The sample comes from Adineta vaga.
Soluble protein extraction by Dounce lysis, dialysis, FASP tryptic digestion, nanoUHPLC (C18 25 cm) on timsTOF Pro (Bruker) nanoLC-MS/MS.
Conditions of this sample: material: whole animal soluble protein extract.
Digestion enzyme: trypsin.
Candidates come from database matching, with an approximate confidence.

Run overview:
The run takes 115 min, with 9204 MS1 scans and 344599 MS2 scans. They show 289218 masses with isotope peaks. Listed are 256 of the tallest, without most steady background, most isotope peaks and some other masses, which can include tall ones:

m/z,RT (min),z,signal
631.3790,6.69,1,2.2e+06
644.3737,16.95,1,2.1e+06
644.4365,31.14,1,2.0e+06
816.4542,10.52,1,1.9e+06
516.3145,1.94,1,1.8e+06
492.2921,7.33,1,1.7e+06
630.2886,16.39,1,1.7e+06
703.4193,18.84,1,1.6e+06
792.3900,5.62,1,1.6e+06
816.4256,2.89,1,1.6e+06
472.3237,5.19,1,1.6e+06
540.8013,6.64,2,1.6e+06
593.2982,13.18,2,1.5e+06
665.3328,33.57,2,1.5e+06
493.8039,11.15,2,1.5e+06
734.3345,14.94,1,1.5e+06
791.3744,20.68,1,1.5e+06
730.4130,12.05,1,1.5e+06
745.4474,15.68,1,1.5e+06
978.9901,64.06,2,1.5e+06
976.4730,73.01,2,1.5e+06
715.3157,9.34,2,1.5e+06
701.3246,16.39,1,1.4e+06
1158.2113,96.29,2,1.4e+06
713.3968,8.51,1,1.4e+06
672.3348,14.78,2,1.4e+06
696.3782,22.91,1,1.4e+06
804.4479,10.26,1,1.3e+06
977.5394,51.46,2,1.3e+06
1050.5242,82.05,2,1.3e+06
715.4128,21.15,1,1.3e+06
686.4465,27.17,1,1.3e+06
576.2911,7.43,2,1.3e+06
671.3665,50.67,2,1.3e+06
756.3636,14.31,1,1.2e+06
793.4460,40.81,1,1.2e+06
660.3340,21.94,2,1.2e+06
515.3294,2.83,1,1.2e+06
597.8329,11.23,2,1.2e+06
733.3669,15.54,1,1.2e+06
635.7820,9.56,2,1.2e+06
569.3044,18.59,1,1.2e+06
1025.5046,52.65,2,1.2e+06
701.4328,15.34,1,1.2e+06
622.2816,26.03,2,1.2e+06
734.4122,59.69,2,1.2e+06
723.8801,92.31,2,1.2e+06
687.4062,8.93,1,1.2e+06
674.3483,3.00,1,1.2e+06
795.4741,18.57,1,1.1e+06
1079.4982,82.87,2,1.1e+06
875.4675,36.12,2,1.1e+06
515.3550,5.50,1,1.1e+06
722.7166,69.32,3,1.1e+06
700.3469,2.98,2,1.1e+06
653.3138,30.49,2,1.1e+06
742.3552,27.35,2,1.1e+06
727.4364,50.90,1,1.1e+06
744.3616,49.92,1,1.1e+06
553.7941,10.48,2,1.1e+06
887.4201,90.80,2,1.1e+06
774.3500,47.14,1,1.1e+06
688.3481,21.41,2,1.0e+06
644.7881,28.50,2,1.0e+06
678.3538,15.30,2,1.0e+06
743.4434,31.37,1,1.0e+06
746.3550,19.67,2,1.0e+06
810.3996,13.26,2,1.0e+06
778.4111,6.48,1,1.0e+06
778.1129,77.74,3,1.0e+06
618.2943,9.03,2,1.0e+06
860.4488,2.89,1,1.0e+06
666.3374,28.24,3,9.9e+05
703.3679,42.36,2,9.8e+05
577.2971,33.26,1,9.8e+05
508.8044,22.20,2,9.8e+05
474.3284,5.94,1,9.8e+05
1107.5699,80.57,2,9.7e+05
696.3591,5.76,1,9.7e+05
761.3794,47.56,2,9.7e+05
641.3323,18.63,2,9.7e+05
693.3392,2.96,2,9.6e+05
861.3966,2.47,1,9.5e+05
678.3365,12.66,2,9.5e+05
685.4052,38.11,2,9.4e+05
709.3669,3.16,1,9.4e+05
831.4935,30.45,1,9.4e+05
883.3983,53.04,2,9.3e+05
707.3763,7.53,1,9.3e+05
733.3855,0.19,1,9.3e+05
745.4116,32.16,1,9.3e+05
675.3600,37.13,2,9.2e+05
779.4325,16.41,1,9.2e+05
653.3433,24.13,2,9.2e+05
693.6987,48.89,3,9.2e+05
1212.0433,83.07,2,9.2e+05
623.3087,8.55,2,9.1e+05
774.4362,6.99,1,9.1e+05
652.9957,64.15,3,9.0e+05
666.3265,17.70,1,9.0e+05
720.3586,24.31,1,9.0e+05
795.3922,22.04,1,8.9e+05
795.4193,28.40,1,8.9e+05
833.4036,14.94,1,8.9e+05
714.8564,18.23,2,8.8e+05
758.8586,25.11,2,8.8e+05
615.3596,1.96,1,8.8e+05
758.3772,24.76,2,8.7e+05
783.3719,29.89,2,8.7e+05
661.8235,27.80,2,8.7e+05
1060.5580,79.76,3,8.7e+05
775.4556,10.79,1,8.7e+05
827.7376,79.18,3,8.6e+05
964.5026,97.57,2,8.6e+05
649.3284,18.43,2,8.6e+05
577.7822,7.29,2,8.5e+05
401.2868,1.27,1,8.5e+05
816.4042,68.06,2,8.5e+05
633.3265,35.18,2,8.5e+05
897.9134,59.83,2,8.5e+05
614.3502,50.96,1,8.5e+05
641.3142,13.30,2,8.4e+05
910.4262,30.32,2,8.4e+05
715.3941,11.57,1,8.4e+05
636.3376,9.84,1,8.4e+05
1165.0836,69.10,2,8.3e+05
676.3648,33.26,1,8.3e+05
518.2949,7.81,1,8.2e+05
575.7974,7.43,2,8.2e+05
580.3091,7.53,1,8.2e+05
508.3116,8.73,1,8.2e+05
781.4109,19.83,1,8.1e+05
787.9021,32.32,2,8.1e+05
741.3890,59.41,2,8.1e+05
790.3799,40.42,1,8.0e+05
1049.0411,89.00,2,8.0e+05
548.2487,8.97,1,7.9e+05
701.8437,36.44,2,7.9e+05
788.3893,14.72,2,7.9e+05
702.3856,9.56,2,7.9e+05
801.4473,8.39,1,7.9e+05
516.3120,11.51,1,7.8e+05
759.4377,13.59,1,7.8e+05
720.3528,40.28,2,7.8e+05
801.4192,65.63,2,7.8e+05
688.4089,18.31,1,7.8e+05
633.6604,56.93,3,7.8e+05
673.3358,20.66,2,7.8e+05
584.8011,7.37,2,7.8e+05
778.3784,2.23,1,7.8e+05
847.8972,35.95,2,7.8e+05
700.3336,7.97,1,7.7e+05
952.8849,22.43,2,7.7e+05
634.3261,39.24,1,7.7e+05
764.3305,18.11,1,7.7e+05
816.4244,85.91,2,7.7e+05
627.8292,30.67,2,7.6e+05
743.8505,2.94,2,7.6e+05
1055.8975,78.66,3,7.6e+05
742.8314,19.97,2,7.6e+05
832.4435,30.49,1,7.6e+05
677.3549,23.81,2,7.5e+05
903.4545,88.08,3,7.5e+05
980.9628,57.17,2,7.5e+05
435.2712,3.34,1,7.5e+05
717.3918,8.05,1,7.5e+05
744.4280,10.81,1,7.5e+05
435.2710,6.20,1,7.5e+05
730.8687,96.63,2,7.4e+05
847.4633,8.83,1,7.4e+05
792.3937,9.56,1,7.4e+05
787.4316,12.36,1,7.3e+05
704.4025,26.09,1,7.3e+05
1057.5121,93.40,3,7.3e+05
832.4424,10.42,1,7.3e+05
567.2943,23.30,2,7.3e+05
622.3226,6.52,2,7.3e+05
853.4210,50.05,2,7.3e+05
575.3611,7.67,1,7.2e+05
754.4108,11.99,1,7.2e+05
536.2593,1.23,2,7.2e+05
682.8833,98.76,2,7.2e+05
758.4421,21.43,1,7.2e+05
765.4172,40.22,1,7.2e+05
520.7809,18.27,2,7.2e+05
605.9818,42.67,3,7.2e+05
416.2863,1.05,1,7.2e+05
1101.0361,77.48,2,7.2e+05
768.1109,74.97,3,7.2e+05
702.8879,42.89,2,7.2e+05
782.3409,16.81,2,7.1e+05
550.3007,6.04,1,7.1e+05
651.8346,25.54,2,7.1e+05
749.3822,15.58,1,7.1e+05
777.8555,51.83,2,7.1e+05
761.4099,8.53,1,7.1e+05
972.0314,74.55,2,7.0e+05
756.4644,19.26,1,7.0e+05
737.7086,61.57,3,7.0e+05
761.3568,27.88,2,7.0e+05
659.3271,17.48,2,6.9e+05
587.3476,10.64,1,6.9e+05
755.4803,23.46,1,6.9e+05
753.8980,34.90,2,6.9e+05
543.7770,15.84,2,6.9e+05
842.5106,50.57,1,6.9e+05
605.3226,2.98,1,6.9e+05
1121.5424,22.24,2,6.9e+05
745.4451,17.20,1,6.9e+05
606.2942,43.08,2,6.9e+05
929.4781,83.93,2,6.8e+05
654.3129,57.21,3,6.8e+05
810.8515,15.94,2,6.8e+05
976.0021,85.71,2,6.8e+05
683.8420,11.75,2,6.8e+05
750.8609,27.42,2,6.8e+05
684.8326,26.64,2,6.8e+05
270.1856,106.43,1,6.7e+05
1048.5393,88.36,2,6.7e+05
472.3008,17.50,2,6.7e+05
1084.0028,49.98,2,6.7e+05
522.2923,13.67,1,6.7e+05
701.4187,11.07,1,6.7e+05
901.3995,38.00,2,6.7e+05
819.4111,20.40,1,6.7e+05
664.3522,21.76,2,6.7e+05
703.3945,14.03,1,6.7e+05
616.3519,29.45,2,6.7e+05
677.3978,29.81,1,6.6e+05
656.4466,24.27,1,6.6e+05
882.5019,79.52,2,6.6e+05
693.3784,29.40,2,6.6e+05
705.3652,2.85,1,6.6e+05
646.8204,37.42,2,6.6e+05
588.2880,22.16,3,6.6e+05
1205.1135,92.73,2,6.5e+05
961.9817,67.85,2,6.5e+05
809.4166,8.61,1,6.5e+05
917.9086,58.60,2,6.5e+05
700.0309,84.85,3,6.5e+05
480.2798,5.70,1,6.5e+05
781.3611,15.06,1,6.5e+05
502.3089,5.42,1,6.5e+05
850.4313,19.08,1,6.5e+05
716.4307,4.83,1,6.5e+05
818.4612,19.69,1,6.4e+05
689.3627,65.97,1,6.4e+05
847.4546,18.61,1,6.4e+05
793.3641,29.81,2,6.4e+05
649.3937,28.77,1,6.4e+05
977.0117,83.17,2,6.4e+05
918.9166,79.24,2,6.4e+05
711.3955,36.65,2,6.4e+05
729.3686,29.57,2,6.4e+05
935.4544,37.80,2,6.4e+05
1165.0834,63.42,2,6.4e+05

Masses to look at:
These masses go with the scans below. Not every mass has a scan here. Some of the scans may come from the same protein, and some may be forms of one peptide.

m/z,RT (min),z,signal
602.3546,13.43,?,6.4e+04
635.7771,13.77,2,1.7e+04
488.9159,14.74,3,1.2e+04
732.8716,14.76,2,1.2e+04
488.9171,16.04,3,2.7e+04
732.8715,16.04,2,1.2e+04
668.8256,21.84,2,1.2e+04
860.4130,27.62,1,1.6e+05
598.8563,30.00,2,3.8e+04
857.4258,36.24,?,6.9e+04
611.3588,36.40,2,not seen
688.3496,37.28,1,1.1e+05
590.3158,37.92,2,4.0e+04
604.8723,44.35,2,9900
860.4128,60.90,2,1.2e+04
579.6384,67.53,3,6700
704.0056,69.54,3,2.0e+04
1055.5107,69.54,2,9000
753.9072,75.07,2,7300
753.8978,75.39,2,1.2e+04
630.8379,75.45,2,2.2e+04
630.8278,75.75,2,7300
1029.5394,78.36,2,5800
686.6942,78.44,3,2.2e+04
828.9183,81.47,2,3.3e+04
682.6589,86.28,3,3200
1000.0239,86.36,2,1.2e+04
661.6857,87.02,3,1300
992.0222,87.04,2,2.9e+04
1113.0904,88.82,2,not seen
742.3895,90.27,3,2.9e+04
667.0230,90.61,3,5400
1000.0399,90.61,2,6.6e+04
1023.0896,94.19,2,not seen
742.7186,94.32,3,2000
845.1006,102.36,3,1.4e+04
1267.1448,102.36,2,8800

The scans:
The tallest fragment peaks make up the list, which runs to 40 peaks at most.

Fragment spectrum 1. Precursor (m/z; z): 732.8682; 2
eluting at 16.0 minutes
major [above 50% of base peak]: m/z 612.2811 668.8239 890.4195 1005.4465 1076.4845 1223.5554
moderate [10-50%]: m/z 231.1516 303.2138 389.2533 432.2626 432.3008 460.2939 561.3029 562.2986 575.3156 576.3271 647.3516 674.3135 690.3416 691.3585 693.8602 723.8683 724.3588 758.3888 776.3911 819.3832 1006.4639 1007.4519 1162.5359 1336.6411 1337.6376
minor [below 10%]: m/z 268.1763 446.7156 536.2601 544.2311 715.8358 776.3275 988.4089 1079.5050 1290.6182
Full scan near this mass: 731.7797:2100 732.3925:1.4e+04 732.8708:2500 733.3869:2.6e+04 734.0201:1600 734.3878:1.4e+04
Peptide: KLFAEADEEEKR [99%]
Protein: a variant or close relative of Vesicle-fusing ATPase (XAT740_LOCUS38593, A0A815RZ31, Adineta ricciae)
What each peak is: 303.2138 -> y2, 389.2533 -> b3, 432.2626 -> y3, 432.3008 -> a4, 460.2939 -> b4, 561.3029 -> y4, 612.2811 -> y10++, 668.8239 -> y11++, 690.3416 -> y5, 723.8683 -> parent-H2O++, 724.3588 -> parent-NH3++, 988.4089 -> y8-NH3, 1005.4465 -> y8, 1076.4845 -> y9, 1162.5359 -> b10, 1223.5554 -> y10, 1290.6182 -> b11, 1336.6411 -> y11, 1337.6376 -> y11 isotope

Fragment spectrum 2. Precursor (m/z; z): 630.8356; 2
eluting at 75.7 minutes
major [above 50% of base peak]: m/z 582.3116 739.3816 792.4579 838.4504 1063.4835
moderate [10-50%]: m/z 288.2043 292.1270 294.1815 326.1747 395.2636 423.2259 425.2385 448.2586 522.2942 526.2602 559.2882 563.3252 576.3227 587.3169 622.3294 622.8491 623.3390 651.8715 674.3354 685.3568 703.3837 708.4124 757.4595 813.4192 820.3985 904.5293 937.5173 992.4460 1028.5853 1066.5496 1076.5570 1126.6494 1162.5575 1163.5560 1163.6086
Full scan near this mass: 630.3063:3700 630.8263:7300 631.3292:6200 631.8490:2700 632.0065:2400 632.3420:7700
Peptide: PPEVVYQLGMK [99%]
Protein: Vesicle-fusing ATPase (XAT740_LOCUS38593, A0A815RZ31, Adineta ricciae)
What each peak is: 292.1270 -> internal YQ, 423.2259 -> b4, 425.2385 -> internal PEVV, 448.2586 -> y4, 522.2942 -> b5, 559.2882 -> y5-NH3, 576.3227 -> y5, 582.3116 -> y10++, 622.3294 -> parent-NH3++, 685.3568 -> b6, 739.3816 -> y6, 813.4192 -> b7, 838.4504 -> y7, 937.5173 -> y8, 1066.5496 -> y9, 1163.6086 -> y10

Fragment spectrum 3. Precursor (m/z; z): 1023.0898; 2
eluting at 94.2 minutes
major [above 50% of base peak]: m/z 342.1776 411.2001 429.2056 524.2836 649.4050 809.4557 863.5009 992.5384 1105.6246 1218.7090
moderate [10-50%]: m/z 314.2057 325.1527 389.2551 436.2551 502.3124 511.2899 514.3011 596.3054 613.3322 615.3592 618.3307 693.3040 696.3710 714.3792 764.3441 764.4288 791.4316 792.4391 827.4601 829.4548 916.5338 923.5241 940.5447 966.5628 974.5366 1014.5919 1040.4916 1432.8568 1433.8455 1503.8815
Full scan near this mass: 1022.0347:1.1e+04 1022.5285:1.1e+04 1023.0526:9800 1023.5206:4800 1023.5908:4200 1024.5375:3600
Peptide: NVQSIATLILEVDFLNKK [99%]
Protein: Vesicle-fusing ATPase (XAT740_LOCUS38593, A0A815RZ31, Adineta ricciae)
What each peak is: 325.1527 -> b3-NH3, 342.1776 -> b3, 389.2551 -> y3, 411.2001 -> b4-H2O, 429.2056 -> b4, 524.2836 -> b5-H2O, 596.3054 -> b6-NH3, 613.3322 -> b6, 649.4050 -> y5, 696.3710 -> b7-H2O, 714.3792 -> b7, 764.4288 -> y6, 809.4557 -> b8-H2O, 827.4601 -> b8, 863.5009 -> y7, 916.5338 -> y16++, 923.5241 -> b9-NH3, 940.5447 -> b9, 974.5366 -> y8-H2O, 992.5384 -> y8, 1105.6246 -> y9, 1218.7090 -> y10, 1432.8568 -> y12, 1503.8815 -> y13

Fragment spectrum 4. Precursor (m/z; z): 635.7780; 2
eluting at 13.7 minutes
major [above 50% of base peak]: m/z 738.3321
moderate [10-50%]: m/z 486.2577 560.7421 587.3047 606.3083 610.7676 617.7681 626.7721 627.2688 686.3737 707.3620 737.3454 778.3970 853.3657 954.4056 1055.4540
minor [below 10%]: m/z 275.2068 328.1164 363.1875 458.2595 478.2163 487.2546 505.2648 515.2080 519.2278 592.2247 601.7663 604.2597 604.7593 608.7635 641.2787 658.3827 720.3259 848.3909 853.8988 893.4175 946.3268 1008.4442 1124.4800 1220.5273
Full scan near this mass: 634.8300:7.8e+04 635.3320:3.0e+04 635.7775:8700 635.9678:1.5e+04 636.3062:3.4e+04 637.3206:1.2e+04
Peptide: NTTTDPYDTDK [99%]
Protein: Vesicle-fusing ATPase (XAT740_LOCUS38593, A0A815RZ31, Adineta ricciae)
What each peak is: 363.1875 -> y3, 478.2163 -> y4, 515.2080 -> b5-H2O, 519.2278 -> y9-H2O++, 592.2247 -> internal PYDTD, 626.7721 -> parent-H2O++, 627.2688 -> parent-NH3++, 641.2787 -> y5, 720.3259 -> y6-H2O, 738.3321 -> y6, 853.3657 -> y7, 954.4056 -> y8, 1055.4540 -> y9
Looks chimeric with: TVKEEVPDDDATTDDKK/3 at m/z 635.97, with 275.2068 -> y2, 458.2595 -> b4, 505.2648 -> y4, 587.3047 -> b5, 606.3083 -> y5, 686.3737 -> b6, 707.3620 -> y6, 778.3970 -> y7, 893.4175 -> y8, 1008.4442 -> y9, 1220.5273 -> y11

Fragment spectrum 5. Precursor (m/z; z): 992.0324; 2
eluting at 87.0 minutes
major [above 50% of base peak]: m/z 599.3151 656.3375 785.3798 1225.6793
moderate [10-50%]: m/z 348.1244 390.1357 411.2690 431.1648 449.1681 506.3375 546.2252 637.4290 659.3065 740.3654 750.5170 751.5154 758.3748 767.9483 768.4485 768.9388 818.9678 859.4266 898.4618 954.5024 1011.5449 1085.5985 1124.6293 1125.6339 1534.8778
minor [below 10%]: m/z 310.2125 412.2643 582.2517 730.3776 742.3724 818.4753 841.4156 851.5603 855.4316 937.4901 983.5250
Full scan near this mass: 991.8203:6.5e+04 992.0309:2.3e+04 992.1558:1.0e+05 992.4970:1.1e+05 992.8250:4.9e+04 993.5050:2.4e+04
Peptide: SEMTPLVTILIEGPPNSGK [99%]
Protein: a variant or close relative of Vesicle-fusing ATPase (XAT740_LOCUS38593, A0A815RZ31, Adineta ricciae)
What each peak is: 310.2125 -> internal PLV, 348.1244 -> b3, 431.1648 -> b4-H2O, 449.1681 -> b4, 546.2252 -> b5, 599.3151 -> y6, 637.4290 -> internal PLVTIL, 656.3375 -> y7, 659.3065 -> b6, 730.3776 -> a7, 740.3654 -> b7-H2O, 758.3748 -> b7, 767.9483 -> y15++, 768.4485 -> y15++ isotope, 785.3798 -> y8, 818.4753 -> y16++, 841.4156 -> b8-H2O, 859.4266 -> b8, 898.4618 -> y9, 954.5024 -> b9-H2O, 983.5250 -> parent-NH3++, 1011.5449 -> y10, 1085.5985 -> b10, 1124.6293 -> y11, 1125.6339 -> y11 isotope, 1225.6793 -> y12, 1534.8778 -> y15

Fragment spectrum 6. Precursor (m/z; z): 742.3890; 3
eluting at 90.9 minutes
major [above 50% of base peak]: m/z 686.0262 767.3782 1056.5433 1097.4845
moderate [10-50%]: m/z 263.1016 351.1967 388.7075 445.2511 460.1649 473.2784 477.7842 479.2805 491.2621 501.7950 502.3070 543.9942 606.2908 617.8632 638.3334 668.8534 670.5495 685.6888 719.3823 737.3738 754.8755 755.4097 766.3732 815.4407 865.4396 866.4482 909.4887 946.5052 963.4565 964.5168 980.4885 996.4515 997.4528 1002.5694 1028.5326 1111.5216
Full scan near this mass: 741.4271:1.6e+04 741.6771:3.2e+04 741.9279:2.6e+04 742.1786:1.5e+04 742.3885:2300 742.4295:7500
Peptide: LGPNSGLHIIIFDEIDAIC[+57.0215]K [90%]
Protein: Vesicle-fusing ATPase (XAT740_LOCUS38593, A0A815RZ31, Adineta ricciae)
What each peak is: 388.7075 -> b8++, 445.2511 -> b9++, 491.2621 -> y4, 501.7950 -> b10++, 606.2908 -> y5, 668.8534 -> y11++, 719.3823 -> y6, 963.4565 -> y8, 1002.5694 -> b10, 1056.5433 -> y19++

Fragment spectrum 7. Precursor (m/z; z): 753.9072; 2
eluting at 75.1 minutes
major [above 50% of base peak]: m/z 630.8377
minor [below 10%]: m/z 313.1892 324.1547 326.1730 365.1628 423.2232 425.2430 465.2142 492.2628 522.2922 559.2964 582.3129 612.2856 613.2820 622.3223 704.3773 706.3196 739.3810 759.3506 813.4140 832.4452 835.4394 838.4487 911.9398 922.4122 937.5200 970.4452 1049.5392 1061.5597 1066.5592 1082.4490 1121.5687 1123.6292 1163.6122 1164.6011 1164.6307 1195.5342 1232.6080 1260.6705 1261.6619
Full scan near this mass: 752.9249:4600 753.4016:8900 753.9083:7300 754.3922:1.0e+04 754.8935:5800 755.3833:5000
Relative to scan 2, this peptide measures about 246.14 Da heavier. The peaks in common include that scan's y6, y7, y8, y9, y10 and y10++.
Peptide: VFPPEVVYQLGMK [99%]
Protein: Vesicle-fusing ATPase (XAT740_LOCUS38593, A0A815RZ31, Adineta ricciae)
What each peak is: 324.1547 -> internal PPE, 326.1730 -> internal PEV, 423.2232 -> internal PPEV, 425.2430 -> internal PEVV, 522.2922 -> internal PPEVV, 559.2964 -> y5-NH3, 582.3129 -> y10++, 622.3223 -> y11-NH3++, 630.8377 -> y11++, 704.3773 -> y12++, 739.3810 -> y6, 838.4487 -> y7, 937.5200 -> y8, 1049.5392 -> y9-NH3, 1066.5592 -> y9, 1163.6122 -> y10, 1260.6705 -> y11

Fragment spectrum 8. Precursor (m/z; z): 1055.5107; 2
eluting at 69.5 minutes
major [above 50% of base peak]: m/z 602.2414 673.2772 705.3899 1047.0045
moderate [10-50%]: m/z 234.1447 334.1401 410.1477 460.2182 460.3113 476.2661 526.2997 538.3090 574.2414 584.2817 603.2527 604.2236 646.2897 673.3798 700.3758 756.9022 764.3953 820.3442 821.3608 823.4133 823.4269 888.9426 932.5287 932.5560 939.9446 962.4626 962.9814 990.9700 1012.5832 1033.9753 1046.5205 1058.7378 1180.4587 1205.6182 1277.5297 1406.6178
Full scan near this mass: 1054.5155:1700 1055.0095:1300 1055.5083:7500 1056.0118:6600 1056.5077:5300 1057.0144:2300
Peptide: ADFMHAFENDVKPAFGVSK [99%]
Protein: Vesicle-fusing ATPase (XAT740_LOCUS38593, A0A815RZ31, Adineta ricciae)
What each peak is: 234.1447 -> y2, 334.1401 -> b3, 574.2414 -> a5, 602.2414 -> b5, 673.2772 -> b6, 705.3899 -> y7, 820.3442 -> b7, 823.4269 -> y15++, 888.9426 -> y16++, 932.5560 -> y9, 1047.0045 -> parent-NH3++, 1277.5297 -> b11

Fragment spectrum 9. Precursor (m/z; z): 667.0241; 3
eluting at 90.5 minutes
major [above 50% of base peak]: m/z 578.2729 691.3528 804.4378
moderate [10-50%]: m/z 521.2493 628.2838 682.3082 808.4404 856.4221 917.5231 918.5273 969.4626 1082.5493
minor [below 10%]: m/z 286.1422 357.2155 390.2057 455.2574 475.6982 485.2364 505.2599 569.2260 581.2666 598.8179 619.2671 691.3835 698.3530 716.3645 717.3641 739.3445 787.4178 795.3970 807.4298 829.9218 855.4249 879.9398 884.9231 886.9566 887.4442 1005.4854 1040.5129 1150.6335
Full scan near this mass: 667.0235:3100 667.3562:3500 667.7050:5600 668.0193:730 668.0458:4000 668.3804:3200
Peptide: IDGVDQLNNILIIGMTNR [99%]
Protein: Vesicle-fusing ATPase (XAT740_LOCUS38593, A0A815RZ31, Adineta ricciae)
What each peak is: 286.1422 -> b3, 390.2057 -> y3, 455.2574 -> internal LNNI, 521.2493 -> y4, 578.2729 -> y5, 628.2838 -> b6, 691.3528 -> y6, 787.4178 -> y7-NH3, 804.4378 -> y7, 855.4249 -> b8, 917.5231 -> y8, 969.4626 -> b9, 1082.5493 -> b10

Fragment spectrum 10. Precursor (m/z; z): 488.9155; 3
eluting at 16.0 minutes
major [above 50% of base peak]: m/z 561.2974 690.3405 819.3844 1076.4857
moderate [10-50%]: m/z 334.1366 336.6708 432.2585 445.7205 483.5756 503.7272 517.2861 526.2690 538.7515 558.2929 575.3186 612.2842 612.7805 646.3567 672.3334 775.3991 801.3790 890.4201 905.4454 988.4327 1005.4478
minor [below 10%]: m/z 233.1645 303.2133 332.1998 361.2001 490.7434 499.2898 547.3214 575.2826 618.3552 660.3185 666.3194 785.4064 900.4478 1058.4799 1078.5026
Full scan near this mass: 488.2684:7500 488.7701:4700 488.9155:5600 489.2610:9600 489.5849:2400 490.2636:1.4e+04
Same neutral mass as scan 1, at another charge and at about the same time. Recurring here: that scan's y2, y3, y4, y5, y8, y9 and y10++.
Peptide: KLFAEADEEEKR [80%]; else KLFAEADDE[+14.0157]EKR [5%]
Protein: a variant or close relative of Vesicle-fusing ATPase (XAT740_LOCUS38593, A0A815RZ31, Adineta ricciae), if the peptide is right
What each peak is, taking the likeliest candidate: 303.2133 -> y2, 332.1998 -> internal LFA, 336.6708 -> y5-H2O++, 432.2585 -> y3, 538.7515 -> y9++, 561.2974 -> y4, 612.2842 -> y10++, 612.7805 -> y10++ isotope, 660.3185 -> y11-NH3++, 672.3334 -> y5-H2O, 690.3405 -> y5, 775.3991 -> b7, 988.4327 -> y8-NH3, 1005.4478 -> y8, 1058.4799 -> y9-H2O, 1076.4857 -> y9

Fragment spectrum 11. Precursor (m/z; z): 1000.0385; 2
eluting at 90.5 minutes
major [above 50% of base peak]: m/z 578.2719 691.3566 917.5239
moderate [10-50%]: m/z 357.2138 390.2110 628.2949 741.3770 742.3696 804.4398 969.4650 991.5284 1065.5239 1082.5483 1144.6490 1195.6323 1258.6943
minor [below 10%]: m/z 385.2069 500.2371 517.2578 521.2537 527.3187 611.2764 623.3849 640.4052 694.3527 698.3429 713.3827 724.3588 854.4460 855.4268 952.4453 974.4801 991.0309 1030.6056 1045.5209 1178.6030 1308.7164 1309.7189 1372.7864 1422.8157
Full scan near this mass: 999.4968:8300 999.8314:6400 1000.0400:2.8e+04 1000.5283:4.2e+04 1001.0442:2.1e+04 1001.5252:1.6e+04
The same neutral mass as scan 9, in a different charge state and at about the same time. Recurring here: that scan's b9, b10, y3, y4, y5, y6, y7 and y8.
Peptide: IDGVDQLNNILIIGMTNR [99%]
Protein: Vesicle-fusing ATPase (XAT740_LOCUS38593, A0A815RZ31, Adineta ricciae)
What each peak is: 357.2138 -> a4, 385.2069 -> b4, 390.2110 -> y3, 500.2371 -> b5, 521.2537 -> y4, 578.2719 -> y5, 628.2949 -> b6, 691.3566 -> y6, 713.3827 -> a7, 724.3588 -> b7-NH3, 741.3770 -> b7, 804.4398 -> y7, 855.4268 -> b8, 917.5239 -> y8, 952.4453 -> b9-NH3, 969.4650 -> b9, 991.0309 -> parent-H2O++, 991.5284 -> parent-NH3++, 1030.6056 -> y9, 1065.5239 -> b10-NH3, 1082.5483 -> b10, 1144.6490 -> y10, 1178.6030 -> b11-NH3, 1195.6323 -> b11, 1258.6943 -> y11, 1308.7164 -> b12, 1309.7189 -> b12 isotope
Looks chimeric with: SLVLNLSQVAGELEQVGDK/2 at m/z 1000.04, with 527.3187 -> b5, 640.4052 -> b6, 974.4801 -> y9, 1045.5209 -> y10

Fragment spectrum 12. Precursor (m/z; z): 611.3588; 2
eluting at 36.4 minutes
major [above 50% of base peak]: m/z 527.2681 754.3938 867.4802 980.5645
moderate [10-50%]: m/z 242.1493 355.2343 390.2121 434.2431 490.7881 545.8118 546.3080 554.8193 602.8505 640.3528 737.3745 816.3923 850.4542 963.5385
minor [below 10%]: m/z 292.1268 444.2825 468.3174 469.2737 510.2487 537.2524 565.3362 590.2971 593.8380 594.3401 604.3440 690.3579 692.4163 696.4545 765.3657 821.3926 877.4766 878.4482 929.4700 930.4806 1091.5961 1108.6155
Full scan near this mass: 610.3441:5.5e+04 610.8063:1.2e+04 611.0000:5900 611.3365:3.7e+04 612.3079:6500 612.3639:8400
Peptide: LQILNIHTNR [99%]
Protein: Vesicle-fusing ATPase (XAT740_LOCUS38593, A0A815RZ31, Adineta ricciae)
What each peak is: 242.1493 -> b2, 355.2343 -> b3, 390.2121 -> y3, 434.2431 -> y7++, 468.3174 -> b4, 469.2737 -> internal QILN, 490.7881 -> y8++, 510.2487 -> y4-NH3, 527.2681 -> y4, 545.8118 -> y9-H2O++, 546.3080 -> y9-NH3++, 554.8193 -> y9++, 565.3362 -> b5-NH3, 602.8505 -> parent-NH3++, 640.3528 -> y5, 737.3745 -> y6-NH3, 754.3938 -> y6, 850.4542 -> y7-NH3, 867.4802 -> y7, 963.5385 -> y8-NH3, 980.5645 -> y8, 1091.5961 -> y9-NH3, 1108.6155 -> y9

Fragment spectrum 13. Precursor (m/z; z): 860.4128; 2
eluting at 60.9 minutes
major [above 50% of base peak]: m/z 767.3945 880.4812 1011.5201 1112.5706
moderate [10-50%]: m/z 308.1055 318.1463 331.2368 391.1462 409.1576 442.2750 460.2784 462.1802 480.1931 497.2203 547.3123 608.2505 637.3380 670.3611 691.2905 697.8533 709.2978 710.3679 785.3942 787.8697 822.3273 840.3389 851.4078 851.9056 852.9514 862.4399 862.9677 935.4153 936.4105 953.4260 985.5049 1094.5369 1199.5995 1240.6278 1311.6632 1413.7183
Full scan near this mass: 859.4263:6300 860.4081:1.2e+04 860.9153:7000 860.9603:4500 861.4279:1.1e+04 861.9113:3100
Peptide: FC[+57.0215]TAQTMLGYSELAK [99%]
Protein: a variant or close relative of Vesicle-fusing ATPase (XAT740_LOCUS38593, A0A815RZ31, Adineta ricciae)
What each peak is: 308.1055 -> b2, 331.2368 -> y3, 391.1462 -> b3-H2O, 409.1576 -> b3, 460.2784 -> y4, 462.1802 -> b4-H2O, 480.1931 -> b4, 547.3123 -> y5, 608.2505 -> b5, 691.2905 -> b6-H2O, 697.8533 -> y13-H2O++, 709.2978 -> b6, 710.3679 -> y6, 767.3945 -> y7, 822.3273 -> b7-H2O, 840.3389 -> b7, 851.4078 -> parent-H2O++, 851.9056 -> parent-NH3++, 880.4812 -> y8, 935.4153 -> b8-H2O, 936.4105 -> b8-H2O isotope, 953.4260 -> b8, 1011.5201 -> y9, 1112.5706 -> y10, 1240.6278 -> y11, 1311.6632 -> y12

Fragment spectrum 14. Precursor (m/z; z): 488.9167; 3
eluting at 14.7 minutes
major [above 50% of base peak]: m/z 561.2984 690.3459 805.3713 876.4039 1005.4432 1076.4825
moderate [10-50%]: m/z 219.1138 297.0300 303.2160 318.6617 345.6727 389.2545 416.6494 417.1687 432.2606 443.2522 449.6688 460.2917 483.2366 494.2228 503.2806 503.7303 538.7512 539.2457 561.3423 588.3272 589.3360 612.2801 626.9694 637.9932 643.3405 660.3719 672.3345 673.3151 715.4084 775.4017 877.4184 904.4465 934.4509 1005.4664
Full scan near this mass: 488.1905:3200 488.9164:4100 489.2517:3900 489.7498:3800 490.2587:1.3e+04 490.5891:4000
The same neutral mass as scan 1, in a different charge state. Shared peaks include that scan's b4, y2, y3, y4, y5, y8, y9 and y10++.
Peptide: KLFAEADEEEKR [99%]
Protein: a variant or close relative of Vesicle-fusing ATPase (XAT740_LOCUS38593, A0A815RZ31, Adineta ricciae)
What each peak is: 219.1138 -> internal FA, 303.2160 -> y2, 345.6727 -> y5++, 389.2545 -> b3, 432.2606 -> y3, 460.2917 -> b4, 483.2366 -> parent-NH3+++, 494.2228 -> y8-H2O++, 538.7512 -> y9++, 561.2984 -> y4, 561.3423 -> a5, 589.3360 -> b5, 612.2801 -> y10++, 643.3405 -> b6-NH3, 660.3719 -> b6, 672.3345 -> y5-H2O, 673.3151 -> y5-NH3, 690.3459 -> y5, 775.4017 -> b7, 805.3713 -> y6, 876.4039 -> y7, 904.4465 -> b8, 1005.4432 -> y8, 1076.4825 -> y9

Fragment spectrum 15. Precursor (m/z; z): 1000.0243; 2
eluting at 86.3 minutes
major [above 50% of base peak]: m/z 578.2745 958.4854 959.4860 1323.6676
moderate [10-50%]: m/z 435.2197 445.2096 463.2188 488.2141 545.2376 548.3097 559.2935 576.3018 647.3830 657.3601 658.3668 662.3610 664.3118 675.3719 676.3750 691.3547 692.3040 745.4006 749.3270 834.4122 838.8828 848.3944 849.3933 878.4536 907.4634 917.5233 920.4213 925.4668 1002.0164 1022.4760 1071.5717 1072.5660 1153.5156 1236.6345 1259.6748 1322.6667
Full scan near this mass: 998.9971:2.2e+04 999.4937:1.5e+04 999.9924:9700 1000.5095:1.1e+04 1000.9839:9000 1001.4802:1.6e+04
The same neutral mass as scan 9, in a different charge state, but 4 min earlier. Recurring here: that scan's y5, y6 and y8.
Peptide: IDGVDQLNNILIIGMTNR [60%]
Protein: Vesicle-fusing ATPase (XAT740_LOCUS38593, A0A815RZ31, Adineta ricciae), if the peptide is right
What each peak is: 578.2745 -> y5, 691.3547 -> y6, 917.5233 -> y8

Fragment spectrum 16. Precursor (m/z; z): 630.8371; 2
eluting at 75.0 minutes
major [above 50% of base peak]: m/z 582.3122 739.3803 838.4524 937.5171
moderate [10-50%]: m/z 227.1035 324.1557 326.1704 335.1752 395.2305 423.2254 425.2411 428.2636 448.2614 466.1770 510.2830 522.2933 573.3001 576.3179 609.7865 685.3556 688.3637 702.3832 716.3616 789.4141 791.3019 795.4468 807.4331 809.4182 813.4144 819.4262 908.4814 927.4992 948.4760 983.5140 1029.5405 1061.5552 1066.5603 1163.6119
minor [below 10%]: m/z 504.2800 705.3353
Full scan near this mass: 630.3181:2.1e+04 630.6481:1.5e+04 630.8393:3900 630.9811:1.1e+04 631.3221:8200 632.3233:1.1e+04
Same precursor as scan 2. The peaks in common include that scan's y4, y5, y6, y7, y8, y9, y10 and y10++.
Peptide: PPEVVYQLGMK [99%]
Protein: Vesicle-fusing ATPase (XAT740_LOCUS38593, A0A815RZ31, Adineta ricciae)
What each peak is: 227.1035 -> internal PE, 324.1557 -> b3, 326.1704 -> internal PEV, 335.1752 -> y3, 395.2305 -> a4, 423.2254 -> b4, 425.2411 -> internal PEVV, 448.2614 -> y4, 504.2800 -> b5-H2O, 522.2933 -> b5, 573.3001 -> y10-H2O++, 576.3179 -> y5, 582.3122 -> y10++, 685.3556 -> b6, 716.3616 -> internal PEVVYQ, 739.3803 -> y6, 813.4144 -> b7, 838.4524 -> y7, 908.4814 -> b8-H2O, 937.5171 -> y8, 983.5140 -> b9, 1066.5603 -> y9, 1163.6119 -> y10

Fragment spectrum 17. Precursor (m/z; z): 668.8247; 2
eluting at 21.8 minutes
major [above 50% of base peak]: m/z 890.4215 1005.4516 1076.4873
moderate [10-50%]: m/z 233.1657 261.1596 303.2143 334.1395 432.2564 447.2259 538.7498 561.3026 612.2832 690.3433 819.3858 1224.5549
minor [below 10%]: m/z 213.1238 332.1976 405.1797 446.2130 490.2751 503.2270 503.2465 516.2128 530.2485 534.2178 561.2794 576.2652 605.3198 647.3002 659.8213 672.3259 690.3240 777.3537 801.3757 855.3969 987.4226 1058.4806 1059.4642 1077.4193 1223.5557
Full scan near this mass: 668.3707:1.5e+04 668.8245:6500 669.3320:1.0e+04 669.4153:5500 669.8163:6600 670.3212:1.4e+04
Against scan 1, the neutral mass is about 128.09 Da lighter. Recurring here: scan 1's y2, y3, y4, y5, y8, y9, y10 and y10++. Shifted by that mass: scan 1's b3 to 261.1596 (b2 here), b4 to 332.1976 (b3 here).
Peptide: LFAEADEEEKR [99%]
Protein: a variant or close relative of Vesicle-fusing ATPase (XAT740_LOCUS38593, A0A815RZ31, Adineta ricciae)
What each peak is: 233.1657 -> a2, 261.1596 -> b2, 303.2143 -> y2, 332.1976 -> b3, 432.2564 -> y3, 503.2270 -> y8++, 538.7498 -> y9++, 561.3026 -> y4, 612.2832 -> y10++, 647.3002 -> b6, 659.8213 -> parent-H2O++, 672.3259 -> y5-H2O, 690.3433 -> y5, 1005.4516 -> y8, 1058.4806 -> y9-H2O, 1059.4642 -> y9-NH3, 1076.4873 -> y9, 1223.5557 -> y10

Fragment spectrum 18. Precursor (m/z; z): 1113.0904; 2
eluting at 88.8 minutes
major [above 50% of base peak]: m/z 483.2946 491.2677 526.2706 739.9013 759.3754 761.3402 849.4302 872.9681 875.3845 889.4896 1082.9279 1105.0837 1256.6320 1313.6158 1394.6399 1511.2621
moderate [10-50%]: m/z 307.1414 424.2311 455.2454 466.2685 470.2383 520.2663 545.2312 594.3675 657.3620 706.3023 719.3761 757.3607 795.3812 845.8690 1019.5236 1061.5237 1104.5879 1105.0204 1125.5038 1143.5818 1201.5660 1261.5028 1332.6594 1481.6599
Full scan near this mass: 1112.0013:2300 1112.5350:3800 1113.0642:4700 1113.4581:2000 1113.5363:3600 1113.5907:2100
Peptide: LGPNSGLHIIIFDEIDAIC[+57.0215]K [65%]; else LPVQAIEQM[+15.9949]RARGHQFTAR [10%]
Protein: Vesicle-fusing ATPase (XAT740_LOCUS38593, A0A815RZ31, Adineta ricciae), if the peptide is right
What each peak is, taking the likeliest candidate: 307.1414 -> y2, 491.2677 -> y4, 526.2706 -> b6, 719.3761 -> y6, 759.3754 -> b8-NH3, 889.4896 -> b9, 1019.5236 -> y18-NH3++, 1104.5879 -> parent-NH3++, 1105.0837 -> parent-NH3++ isotope

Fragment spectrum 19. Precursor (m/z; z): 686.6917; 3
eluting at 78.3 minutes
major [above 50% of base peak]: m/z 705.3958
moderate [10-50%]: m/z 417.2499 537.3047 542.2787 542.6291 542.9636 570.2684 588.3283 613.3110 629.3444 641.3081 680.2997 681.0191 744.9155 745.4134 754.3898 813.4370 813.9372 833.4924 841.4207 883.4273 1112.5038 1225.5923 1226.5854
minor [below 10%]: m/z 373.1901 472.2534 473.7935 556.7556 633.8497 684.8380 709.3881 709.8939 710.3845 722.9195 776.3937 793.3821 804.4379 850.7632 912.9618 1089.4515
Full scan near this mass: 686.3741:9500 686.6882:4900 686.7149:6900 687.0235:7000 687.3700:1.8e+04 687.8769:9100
Peptide: no confident match

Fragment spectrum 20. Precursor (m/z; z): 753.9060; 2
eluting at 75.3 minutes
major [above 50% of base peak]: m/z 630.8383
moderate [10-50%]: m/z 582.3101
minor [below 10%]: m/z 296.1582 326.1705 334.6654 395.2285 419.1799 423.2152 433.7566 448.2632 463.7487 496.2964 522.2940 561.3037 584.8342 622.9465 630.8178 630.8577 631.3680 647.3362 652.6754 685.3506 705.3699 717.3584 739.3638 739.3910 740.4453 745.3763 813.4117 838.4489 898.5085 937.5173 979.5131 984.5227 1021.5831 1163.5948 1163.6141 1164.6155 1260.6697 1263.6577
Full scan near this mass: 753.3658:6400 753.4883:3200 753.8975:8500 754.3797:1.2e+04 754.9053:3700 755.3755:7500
Same precursor as scan 7 and at about the same time. Shared peaks include that scan's y6, y7, y8, y10, y10++, y11 and y11++.
Peptide: VFPPEVVYQLGMK [99%]
Protein: Vesicle-fusing ATPase (XAT740_LOCUS38593, A0A815RZ31, Adineta ricciae)
What each peak is: 326.1705 -> internal PEV, 448.2632 -> y4, 522.2940 -> internal PPEVV, 582.3101 -> y10++, 630.8383 -> y11++, 739.3910 -> y6, 838.4489 -> y7, 937.5173 -> y8, 1163.6141 -> y10, 1164.6155 -> y10 isotope, 1260.6697 -> y11

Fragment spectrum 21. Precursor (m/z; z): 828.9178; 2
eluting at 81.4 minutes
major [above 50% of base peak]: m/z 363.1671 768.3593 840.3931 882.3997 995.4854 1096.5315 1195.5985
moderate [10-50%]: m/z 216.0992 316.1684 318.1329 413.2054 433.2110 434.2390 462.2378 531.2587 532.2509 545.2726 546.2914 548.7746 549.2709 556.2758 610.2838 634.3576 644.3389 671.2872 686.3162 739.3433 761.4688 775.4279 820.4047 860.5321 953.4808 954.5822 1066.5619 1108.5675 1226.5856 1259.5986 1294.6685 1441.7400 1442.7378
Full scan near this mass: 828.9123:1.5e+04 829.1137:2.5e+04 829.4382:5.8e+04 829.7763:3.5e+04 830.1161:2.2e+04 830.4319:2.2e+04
Peptide: SQFVSIINPDFDFK [99%]
Protein: Vesicle-fusing ATPase (XAT740_LOCUS38593, A0A815RZ31, Adineta ricciae)
What each peak is: 216.0992 -> b2, 363.1671 -> b3, 434.2390 -> a4, 462.2378 -> b4, 531.2587 -> b5-H2O, 549.2709 -> b5, 556.2758 -> y4, 644.3389 -> b6-H2O, 768.3593 -> y6, 775.4279 -> b7, 820.4047 -> parent-NH3++, 882.3997 -> y7, 995.4854 -> y8, 1108.5675 -> y9, 1195.5985 -> y10, 1294.6685 -> y11, 1441.7400 -> y12, 1442.7378 -> y12 isotope

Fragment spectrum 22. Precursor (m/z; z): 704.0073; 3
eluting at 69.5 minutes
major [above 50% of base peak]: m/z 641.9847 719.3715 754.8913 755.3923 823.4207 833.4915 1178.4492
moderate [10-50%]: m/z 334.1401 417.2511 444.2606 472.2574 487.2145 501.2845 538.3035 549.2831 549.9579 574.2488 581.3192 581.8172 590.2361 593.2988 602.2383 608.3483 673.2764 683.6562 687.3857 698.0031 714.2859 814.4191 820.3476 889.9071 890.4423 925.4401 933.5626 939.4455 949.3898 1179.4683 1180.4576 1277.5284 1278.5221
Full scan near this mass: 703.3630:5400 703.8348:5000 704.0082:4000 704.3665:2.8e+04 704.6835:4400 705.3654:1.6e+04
Same neutral mass as scan 8, in a different charge state and at about the same time. Shared peaks include scan 8's b3, b5, b6, b7, b11 and y15++.
Peptide: ADFMHAFENDVKPAFGVSK [99%]
Protein: Vesicle-fusing ATPase (XAT740_LOCUS38593, A0A815RZ31, Adineta ricciae)
What each peak is: 334.1401 -> b3, 417.2511 -> y8++, 444.2606 -> internal KPAF, 472.2574 -> internal PAFGV, 487.2145 -> internal FMHA, 574.2488 -> a5, 581.3192 -> y11++, 581.8172 -> y11++ isotope, 602.2383 -> b5, 608.3483 -> y6, 641.9847 -> y17+++, 673.2764 -> b6, 687.3857 -> y7-H2O, 698.0031 -> parent-H2O+++, 719.3715 -> y13++, 754.8913 -> y14++, 755.3923 -> y14++ isotope, 814.4191 -> y15-H2O++, 820.3476 -> b7, 823.4207 -> y15++, 833.4915 -> y8, 949.3898 -> b8, 1178.4492 -> b10, 1277.5284 -> b11, 1278.5221 -> b11 isotope

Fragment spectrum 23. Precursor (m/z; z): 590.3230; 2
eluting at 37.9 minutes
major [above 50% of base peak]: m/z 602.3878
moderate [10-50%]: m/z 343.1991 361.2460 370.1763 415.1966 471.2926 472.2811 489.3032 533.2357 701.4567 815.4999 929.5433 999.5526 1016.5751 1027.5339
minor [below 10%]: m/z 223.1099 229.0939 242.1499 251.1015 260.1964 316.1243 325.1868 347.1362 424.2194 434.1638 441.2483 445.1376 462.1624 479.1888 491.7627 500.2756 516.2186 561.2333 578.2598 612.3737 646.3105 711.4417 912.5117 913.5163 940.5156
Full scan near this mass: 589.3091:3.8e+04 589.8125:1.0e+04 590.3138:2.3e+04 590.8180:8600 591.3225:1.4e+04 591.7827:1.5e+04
Peptide: YSNNVLQTLK [99%]
Protein: a variant or close relative of Vesicle-fusing ATPase (XAT740_LOCUS38593, A0A815RZ31, Adineta ricciae)
What each peak is: 223.1099 -> a2, 229.0939 -> internal NN, 242.1499 -> internal LQ, 251.1015 -> b2, 260.1964 -> y2, 316.1243 -> internal SNN, 325.1868 -> internal LQT-H2O, 343.1991 -> internal LQT, 347.1362 -> b3-H2O, 361.2460 -> y3, 415.1966 -> internal SNNV, 441.2483 -> internal NNVL, 462.1624 -> b4-NH3, 471.2926 -> y4-H2O, 472.2811 -> y4-NH3, 479.1888 -> b4, 489.3032 -> y4, 500.2756 -> y9-NH3++, 561.2333 -> b5-NH3, 578.2598 -> b5, 602.3878 -> y5, 701.4567 -> y6, 815.4999 -> y7, 912.5117 -> y8-NH3, 929.5433 -> y8, 999.5526 -> y9-NH3, 1016.5751 -> y9

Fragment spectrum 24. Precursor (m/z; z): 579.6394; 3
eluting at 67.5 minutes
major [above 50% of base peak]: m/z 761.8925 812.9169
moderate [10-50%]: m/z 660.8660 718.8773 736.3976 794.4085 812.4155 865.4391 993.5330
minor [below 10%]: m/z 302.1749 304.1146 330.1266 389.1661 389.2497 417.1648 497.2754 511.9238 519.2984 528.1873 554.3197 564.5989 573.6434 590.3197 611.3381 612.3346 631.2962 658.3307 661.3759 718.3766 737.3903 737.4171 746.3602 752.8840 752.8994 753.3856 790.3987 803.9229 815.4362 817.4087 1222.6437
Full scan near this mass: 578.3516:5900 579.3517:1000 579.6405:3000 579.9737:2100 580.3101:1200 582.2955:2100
Peptide: no peptide assigned

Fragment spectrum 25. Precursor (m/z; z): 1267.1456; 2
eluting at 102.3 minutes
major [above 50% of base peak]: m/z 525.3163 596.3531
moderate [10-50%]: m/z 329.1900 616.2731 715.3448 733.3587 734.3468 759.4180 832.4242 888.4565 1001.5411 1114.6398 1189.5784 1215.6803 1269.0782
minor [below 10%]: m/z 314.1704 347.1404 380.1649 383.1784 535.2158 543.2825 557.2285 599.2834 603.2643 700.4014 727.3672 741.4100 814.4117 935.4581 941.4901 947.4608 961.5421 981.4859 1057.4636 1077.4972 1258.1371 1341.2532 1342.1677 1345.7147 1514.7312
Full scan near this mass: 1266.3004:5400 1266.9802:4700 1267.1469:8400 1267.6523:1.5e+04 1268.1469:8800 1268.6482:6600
Peptide: SSLSC[+57.0215]VVVDELETLLEYAPVGPR [99%]
Protein: Vesicle-fusing ATPase (XAT740_LOCUS38593, A0A815RZ31, Adineta ricciae)
What each peak is: 314.1704 -> internal VVD, 329.1900 -> y3, 347.1404 -> internal SC[+57.0215]V, 525.3163 -> y5, 535.2158 -> b5, 596.3531 -> y6, 616.2731 -> b6-H2O, 715.3448 -> b7-H2O, 733.3587 -> b7, 759.4180 -> y7, 814.4117 -> b8-H2O, 832.4242 -> b8, 888.4565 -> y8, 941.4901 -> y17-H2O++, 947.4608 -> b9, 1001.5411 -> y9, 1114.6398 -> y10, 1189.5784 -> b11, 1215.6803 -> y11, 1258.1371 -> parent-H2O++, 1514.7312 -> b14-H2O

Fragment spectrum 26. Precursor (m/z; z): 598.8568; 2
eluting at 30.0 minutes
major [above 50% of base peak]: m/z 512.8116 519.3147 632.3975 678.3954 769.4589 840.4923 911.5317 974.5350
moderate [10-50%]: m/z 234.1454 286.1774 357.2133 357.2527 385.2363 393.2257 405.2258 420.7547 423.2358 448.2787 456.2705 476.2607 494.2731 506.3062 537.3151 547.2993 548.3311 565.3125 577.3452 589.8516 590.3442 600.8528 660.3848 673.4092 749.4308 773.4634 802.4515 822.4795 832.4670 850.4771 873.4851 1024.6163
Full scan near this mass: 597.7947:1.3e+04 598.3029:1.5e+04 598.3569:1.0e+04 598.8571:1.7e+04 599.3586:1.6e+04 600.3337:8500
Peptide: TALAAHIATLSK [99%]
Protein: a variant or close relative of Vesicle-fusing ATPase (XAT740_LOCUS38593, A0A815RZ31, Adineta ricciae)
What each peak is: 234.1454 -> y2, 286.1774 -> b3, 357.2133 -> b4, 385.2363 -> y7++, 393.2257 -> internal LAAH, 420.7547 -> y8++, 423.2358 -> internal HIAT, 448.2787 -> y4, 456.2705 -> y9++, 512.8116 -> y10++, 519.3147 -> y5, 537.3151 -> a6, 547.2993 -> b6-H2O, 548.3311 -> y11++, 565.3125 -> b6, 589.8516 -> parent-H2O++, 590.3442 -> parent-NH3++, 632.3975 -> y6, 660.3848 -> b7-H2O, 678.3954 -> b7, 749.4308 -> b8, 769.4589 -> y7, 822.4795 -> y8-H2O, 832.4670 -> b9-H2O, 840.4923 -> y8, 850.4771 -> b9, 911.5317 -> y9, 1024.6163 -> y10

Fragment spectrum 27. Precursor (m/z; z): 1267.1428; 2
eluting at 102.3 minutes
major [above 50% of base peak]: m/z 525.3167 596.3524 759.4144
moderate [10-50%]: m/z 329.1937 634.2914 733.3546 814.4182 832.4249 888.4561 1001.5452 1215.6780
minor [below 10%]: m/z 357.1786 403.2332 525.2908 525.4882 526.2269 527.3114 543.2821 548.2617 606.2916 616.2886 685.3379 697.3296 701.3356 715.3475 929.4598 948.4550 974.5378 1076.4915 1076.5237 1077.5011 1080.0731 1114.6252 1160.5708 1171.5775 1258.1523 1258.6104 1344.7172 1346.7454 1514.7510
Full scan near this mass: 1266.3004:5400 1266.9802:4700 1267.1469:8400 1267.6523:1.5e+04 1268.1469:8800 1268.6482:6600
The same precursor as scan 25 and at about the same time. Shared peaks include that scan's y3, y5, y6, y7, y8, y9, y10 and y11.
Peptide: SSLSC[+57.0215]VVVDELETLLEYAPVGPR [99%]
Protein: Vesicle-fusing ATPase (XAT740_LOCUS38593, A0A815RZ31, Adineta ricciae)
What each peak is: 329.1937 -> y3, 357.1786 -> b4-H2O, 525.3167 -> y5, 596.3524 -> y6, 606.2916 -> a6, 634.2914 -> b6, 715.3475 -> b7-H2O, 733.3546 -> b7, 759.4144 -> y7, 814.4182 -> b8-H2O, 832.4249 -> b8, 888.4561 -> y8, 1001.5452 -> y9, 1076.4915 -> b10, 1077.5011 -> b10 isotope, 1080.0731 -> y19++, 1114.6252 -> y10, 1171.5775 -> b11-H2O, 1215.6780 -> y11, 1258.1523 -> parent-H2O++, 1344.7172 -> y12, 1514.7510 -> b14-H2O

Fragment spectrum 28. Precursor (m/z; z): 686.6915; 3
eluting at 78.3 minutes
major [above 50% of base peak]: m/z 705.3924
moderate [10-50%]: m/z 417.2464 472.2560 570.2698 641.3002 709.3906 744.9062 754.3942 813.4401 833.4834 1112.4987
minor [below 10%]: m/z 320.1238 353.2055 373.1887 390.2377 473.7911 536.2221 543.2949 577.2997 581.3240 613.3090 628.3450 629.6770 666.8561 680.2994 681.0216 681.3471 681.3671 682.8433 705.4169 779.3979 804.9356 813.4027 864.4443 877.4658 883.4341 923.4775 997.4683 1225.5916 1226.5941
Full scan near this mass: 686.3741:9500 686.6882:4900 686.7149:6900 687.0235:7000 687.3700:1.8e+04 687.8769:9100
Peptide: none found

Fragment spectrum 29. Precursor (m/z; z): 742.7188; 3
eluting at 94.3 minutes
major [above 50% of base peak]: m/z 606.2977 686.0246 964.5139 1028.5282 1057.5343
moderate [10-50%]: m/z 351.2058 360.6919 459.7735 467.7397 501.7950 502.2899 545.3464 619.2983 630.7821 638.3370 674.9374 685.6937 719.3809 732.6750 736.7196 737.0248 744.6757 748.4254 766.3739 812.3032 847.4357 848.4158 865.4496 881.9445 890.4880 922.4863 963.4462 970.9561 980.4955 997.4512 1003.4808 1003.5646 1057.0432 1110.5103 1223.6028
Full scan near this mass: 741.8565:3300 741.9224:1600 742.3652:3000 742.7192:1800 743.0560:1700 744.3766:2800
Compared with scan 6, this peptide measures about 0.99 Da heavier. Shared peaks include that scan's y5, y6 and y8. Moved by the same mass, divided by the ion's charge: scan 6's b10 to 1003.5646, b10++ to 502.2899, y19++ to 1057.0432.
Peptide: LGPN[+0.9840]SGLHIIIFDEIDAIC[+57.0215]K [95%]
Protein: Vesicle-fusing ATPase (XAT740_LOCUS38593, A0A815RZ31, Adineta ricciae)
What each peak is: 502.2899 -> b10++, 606.2977 -> y5, 686.0246 -> y18+++, 719.3809 -> y6, 736.7196 -> parent-H2O+++, 848.4158 -> y7, 890.4880 -> b9, 922.4863 -> y16++, 963.4462 -> y8, 1003.5646 -> b10, 1028.5282 -> y18++, 1057.0432 -> y19++, 1110.5103 -> y9, 1223.6028 -> y10

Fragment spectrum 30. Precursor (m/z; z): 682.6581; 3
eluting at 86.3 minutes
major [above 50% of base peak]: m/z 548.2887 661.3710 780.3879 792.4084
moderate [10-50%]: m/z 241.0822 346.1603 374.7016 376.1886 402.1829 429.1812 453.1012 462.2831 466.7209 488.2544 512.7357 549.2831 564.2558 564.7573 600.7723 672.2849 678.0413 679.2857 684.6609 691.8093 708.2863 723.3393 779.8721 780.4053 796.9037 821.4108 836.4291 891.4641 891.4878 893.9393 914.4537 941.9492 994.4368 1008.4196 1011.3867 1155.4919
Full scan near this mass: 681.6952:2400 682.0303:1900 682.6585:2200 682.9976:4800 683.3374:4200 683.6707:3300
Peptide: YGSFDHIGMFVMLGC[+57.0215]AIK [90%]
Protein: a variant or close relative of Vesicle-fusing ATPase (XAT740_LOCUS38593, A0A815RZ31, Adineta ricciae)
What each peak is: 402.1829 -> internal LGC[+57.0215]A, 548.2887 -> y5, 661.3710 -> y6, 792.4084 -> y7, 891.4878 -> y8, 941.9492 -> y17++, 1008.4196 -> b9, 1155.4919 -> b10

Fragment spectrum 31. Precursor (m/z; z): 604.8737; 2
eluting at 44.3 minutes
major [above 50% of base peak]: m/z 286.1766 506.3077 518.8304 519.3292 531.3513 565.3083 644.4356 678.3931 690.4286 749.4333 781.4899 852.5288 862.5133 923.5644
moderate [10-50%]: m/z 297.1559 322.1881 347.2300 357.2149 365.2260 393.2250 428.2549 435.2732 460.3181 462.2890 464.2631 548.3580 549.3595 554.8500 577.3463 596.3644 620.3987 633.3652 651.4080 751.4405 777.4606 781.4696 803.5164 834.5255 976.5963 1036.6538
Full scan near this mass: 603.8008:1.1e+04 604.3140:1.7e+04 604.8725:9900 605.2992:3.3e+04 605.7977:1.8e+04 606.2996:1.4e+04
Peptide: TALAAHIALLSK [99%]
Protein: Vesicle-fusing ATPase (XAT740_LOCUS38593, A0A815RZ31, Adineta ricciae)
What each peak is: 286.1766 -> b3, 322.1881 -> internal AHI, 347.2300 -> y3, 357.2149 -> b4, 393.2250 -> internal LAAH, 428.2549 -> b5, 435.2732 -> internal HIAL, 460.3181 -> y4, 462.2890 -> y9++, 518.8304 -> y10++, 519.3292 -> y10++ isotope, 531.3513 -> y5, 565.3083 -> b6, 596.3644 -> parent-NH3++, 644.4356 -> y6, 678.3931 -> b7, 749.4333 -> b8, 781.4899 -> y7, 834.5255 -> y8-H2O, 852.5288 -> y8, 862.5133 -> b9, 923.5644 -> y9, 1036.6538 -> y10

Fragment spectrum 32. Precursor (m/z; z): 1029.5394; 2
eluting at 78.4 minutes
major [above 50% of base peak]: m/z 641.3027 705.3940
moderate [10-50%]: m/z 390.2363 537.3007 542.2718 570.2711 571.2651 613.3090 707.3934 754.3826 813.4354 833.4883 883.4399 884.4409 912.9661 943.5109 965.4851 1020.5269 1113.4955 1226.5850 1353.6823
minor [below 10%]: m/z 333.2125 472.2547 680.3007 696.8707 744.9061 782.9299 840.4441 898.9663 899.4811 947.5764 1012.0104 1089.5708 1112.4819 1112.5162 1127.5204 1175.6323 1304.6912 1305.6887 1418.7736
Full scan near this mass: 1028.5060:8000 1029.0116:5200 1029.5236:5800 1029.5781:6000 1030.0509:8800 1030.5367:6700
Peptide: unidentified

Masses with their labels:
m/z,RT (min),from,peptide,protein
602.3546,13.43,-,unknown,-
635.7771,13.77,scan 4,NTTTDPYDTDK,Vesicle-fusing ATPase (A0A815RZ31)
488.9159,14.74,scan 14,KLFAEADEEEKR,a variant or close relative of Vesicle-fusing ATPase (A0A815RZ31)
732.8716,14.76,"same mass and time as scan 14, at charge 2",KLFAEADEEEKR,a variant or close relative of Vesicle-fusing ATPase (A0A815RZ31)
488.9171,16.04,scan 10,KLFAEADEEEKR (uncertain),"a variant or close relative of Vesicle-fusing ATPase (A0A815RZ31), if the peptide is right"
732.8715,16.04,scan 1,KLFAEADEEEKR,a variant or close relative of Vesicle-fusing ATPase (A0A815RZ31)
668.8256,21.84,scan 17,LFAEADEEEKR,a variant or close relative of Vesicle-fusing ATPase (A0A815RZ31)
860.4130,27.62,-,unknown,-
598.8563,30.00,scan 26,TALAAHIATLSK,a variant or close relative of Vesicle-fusing ATPase (A0A815RZ31)
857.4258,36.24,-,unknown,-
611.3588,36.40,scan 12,LQILNIHTNR,Vesicle-fusing ATPase (A0A815RZ31)
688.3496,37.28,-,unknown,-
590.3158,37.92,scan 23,YSNNVLQTLK,a variant or close relative of Vesicle-fusing ATPase (A0A815RZ31)
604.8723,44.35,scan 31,TALAAHIALLSK,Vesicle-fusing ATPase (A0A815RZ31)
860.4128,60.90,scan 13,FC[+57.0215]TAQTMLGYSELAK,a variant or close relative of Vesicle-fusing ATPase (A0A815RZ31)
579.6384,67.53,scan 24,unknown,-
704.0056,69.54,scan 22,ADFMHAFENDVKPAFGVSK,Vesicle-fusing ATPase (A0A815RZ31)
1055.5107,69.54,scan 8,ADFMHAFENDVKPAFGVSK,Vesicle-fusing ATPase (A0A815RZ31)
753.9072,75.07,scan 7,VFPPEVVYQLGMK,Vesicle-fusing ATPase (A0A815RZ31)
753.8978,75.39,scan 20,VFPPEVVYQLGMK,Vesicle-fusing ATPase (A0A815RZ31)
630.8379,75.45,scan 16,PPEVVYQLGMK,Vesicle-fusing ATPase (A0A815RZ31)
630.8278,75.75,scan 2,PPEVVYQLGMK,Vesicle-fusing ATPase (A0A815RZ31)
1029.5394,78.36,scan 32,unknown,-
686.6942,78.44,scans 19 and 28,unknown,-
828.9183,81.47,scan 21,SQFVSIINPDFDFK,Vesicle-fusing ATPase (A0A815RZ31)
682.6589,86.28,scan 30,YGSFDHIGMFVMLGC[+57.0215]AIK,a variant or close relative of Vesicle-fusing ATPase (A0A815RZ31)
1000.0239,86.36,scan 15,IDGVDQLNNILIIGMTNR (uncertain),"Vesicle-fusing ATPase (A0A815RZ31), if the peptide is right"
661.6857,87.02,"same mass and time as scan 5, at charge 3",SEMTPLVTILIEGPPNSGK,a variant or close relative of Vesicle-fusing ATPase (A0A815RZ31)
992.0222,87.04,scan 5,SEMTPLVTILIEGPPNSGK,a variant or close relative of Vesicle-fusing ATPase (A0A815RZ31)
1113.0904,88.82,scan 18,LGPNSGLHIIIFDEIDAIC[+57.0215]K (uncertain),"Vesicle-fusing ATPase (A0A815RZ31), if the peptide is right"
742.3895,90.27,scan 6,LGPNSGLHIIIFDEIDAIC[+57.0215]K,Vesicle-fusing ATPase (A0A815RZ31)
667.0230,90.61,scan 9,IDGVDQLNNILIIGMTNR,Vesicle-fusing ATPase (A0A815RZ31)
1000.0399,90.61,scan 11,IDGVDQLNNILIIGMTNR,Vesicle-fusing ATPase (A0A815RZ31)
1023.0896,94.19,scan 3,NVQSIATLILEVDFLNKK,Vesicle-fusing ATPase (A0A815RZ31)
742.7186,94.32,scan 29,LGPN[+0.9840]SGLHIIIFDEIDAIC[+57.0215]K,Vesicle-fusing ATPase (A0A815RZ31)
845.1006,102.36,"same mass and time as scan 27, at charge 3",SSLSC[+57.0215]VVVDELETLLEYAPVGPR,Vesicle-fusing ATPase (A0A815RZ31)
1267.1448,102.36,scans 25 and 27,SSLSC[+57.0215]VVVDELETLLEYAPVGPR,Vesicle-fusing ATPase (A0A815RZ31)

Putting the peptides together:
- Scans 1, 2, 3, 4, 5, 6, 7, 8, 9, 11, 12, 13, 14, 16, 17, 20, 21, 22, 23, 25, 26, 27, 29, 30 and 31: 18 peptides of Vesicle-fusing ATPase (XAT740_LOCUS38593, A0A815RZ31, Adineta ricciae) or of its close relatives. Scans 10, 15 and 18 may belong here too.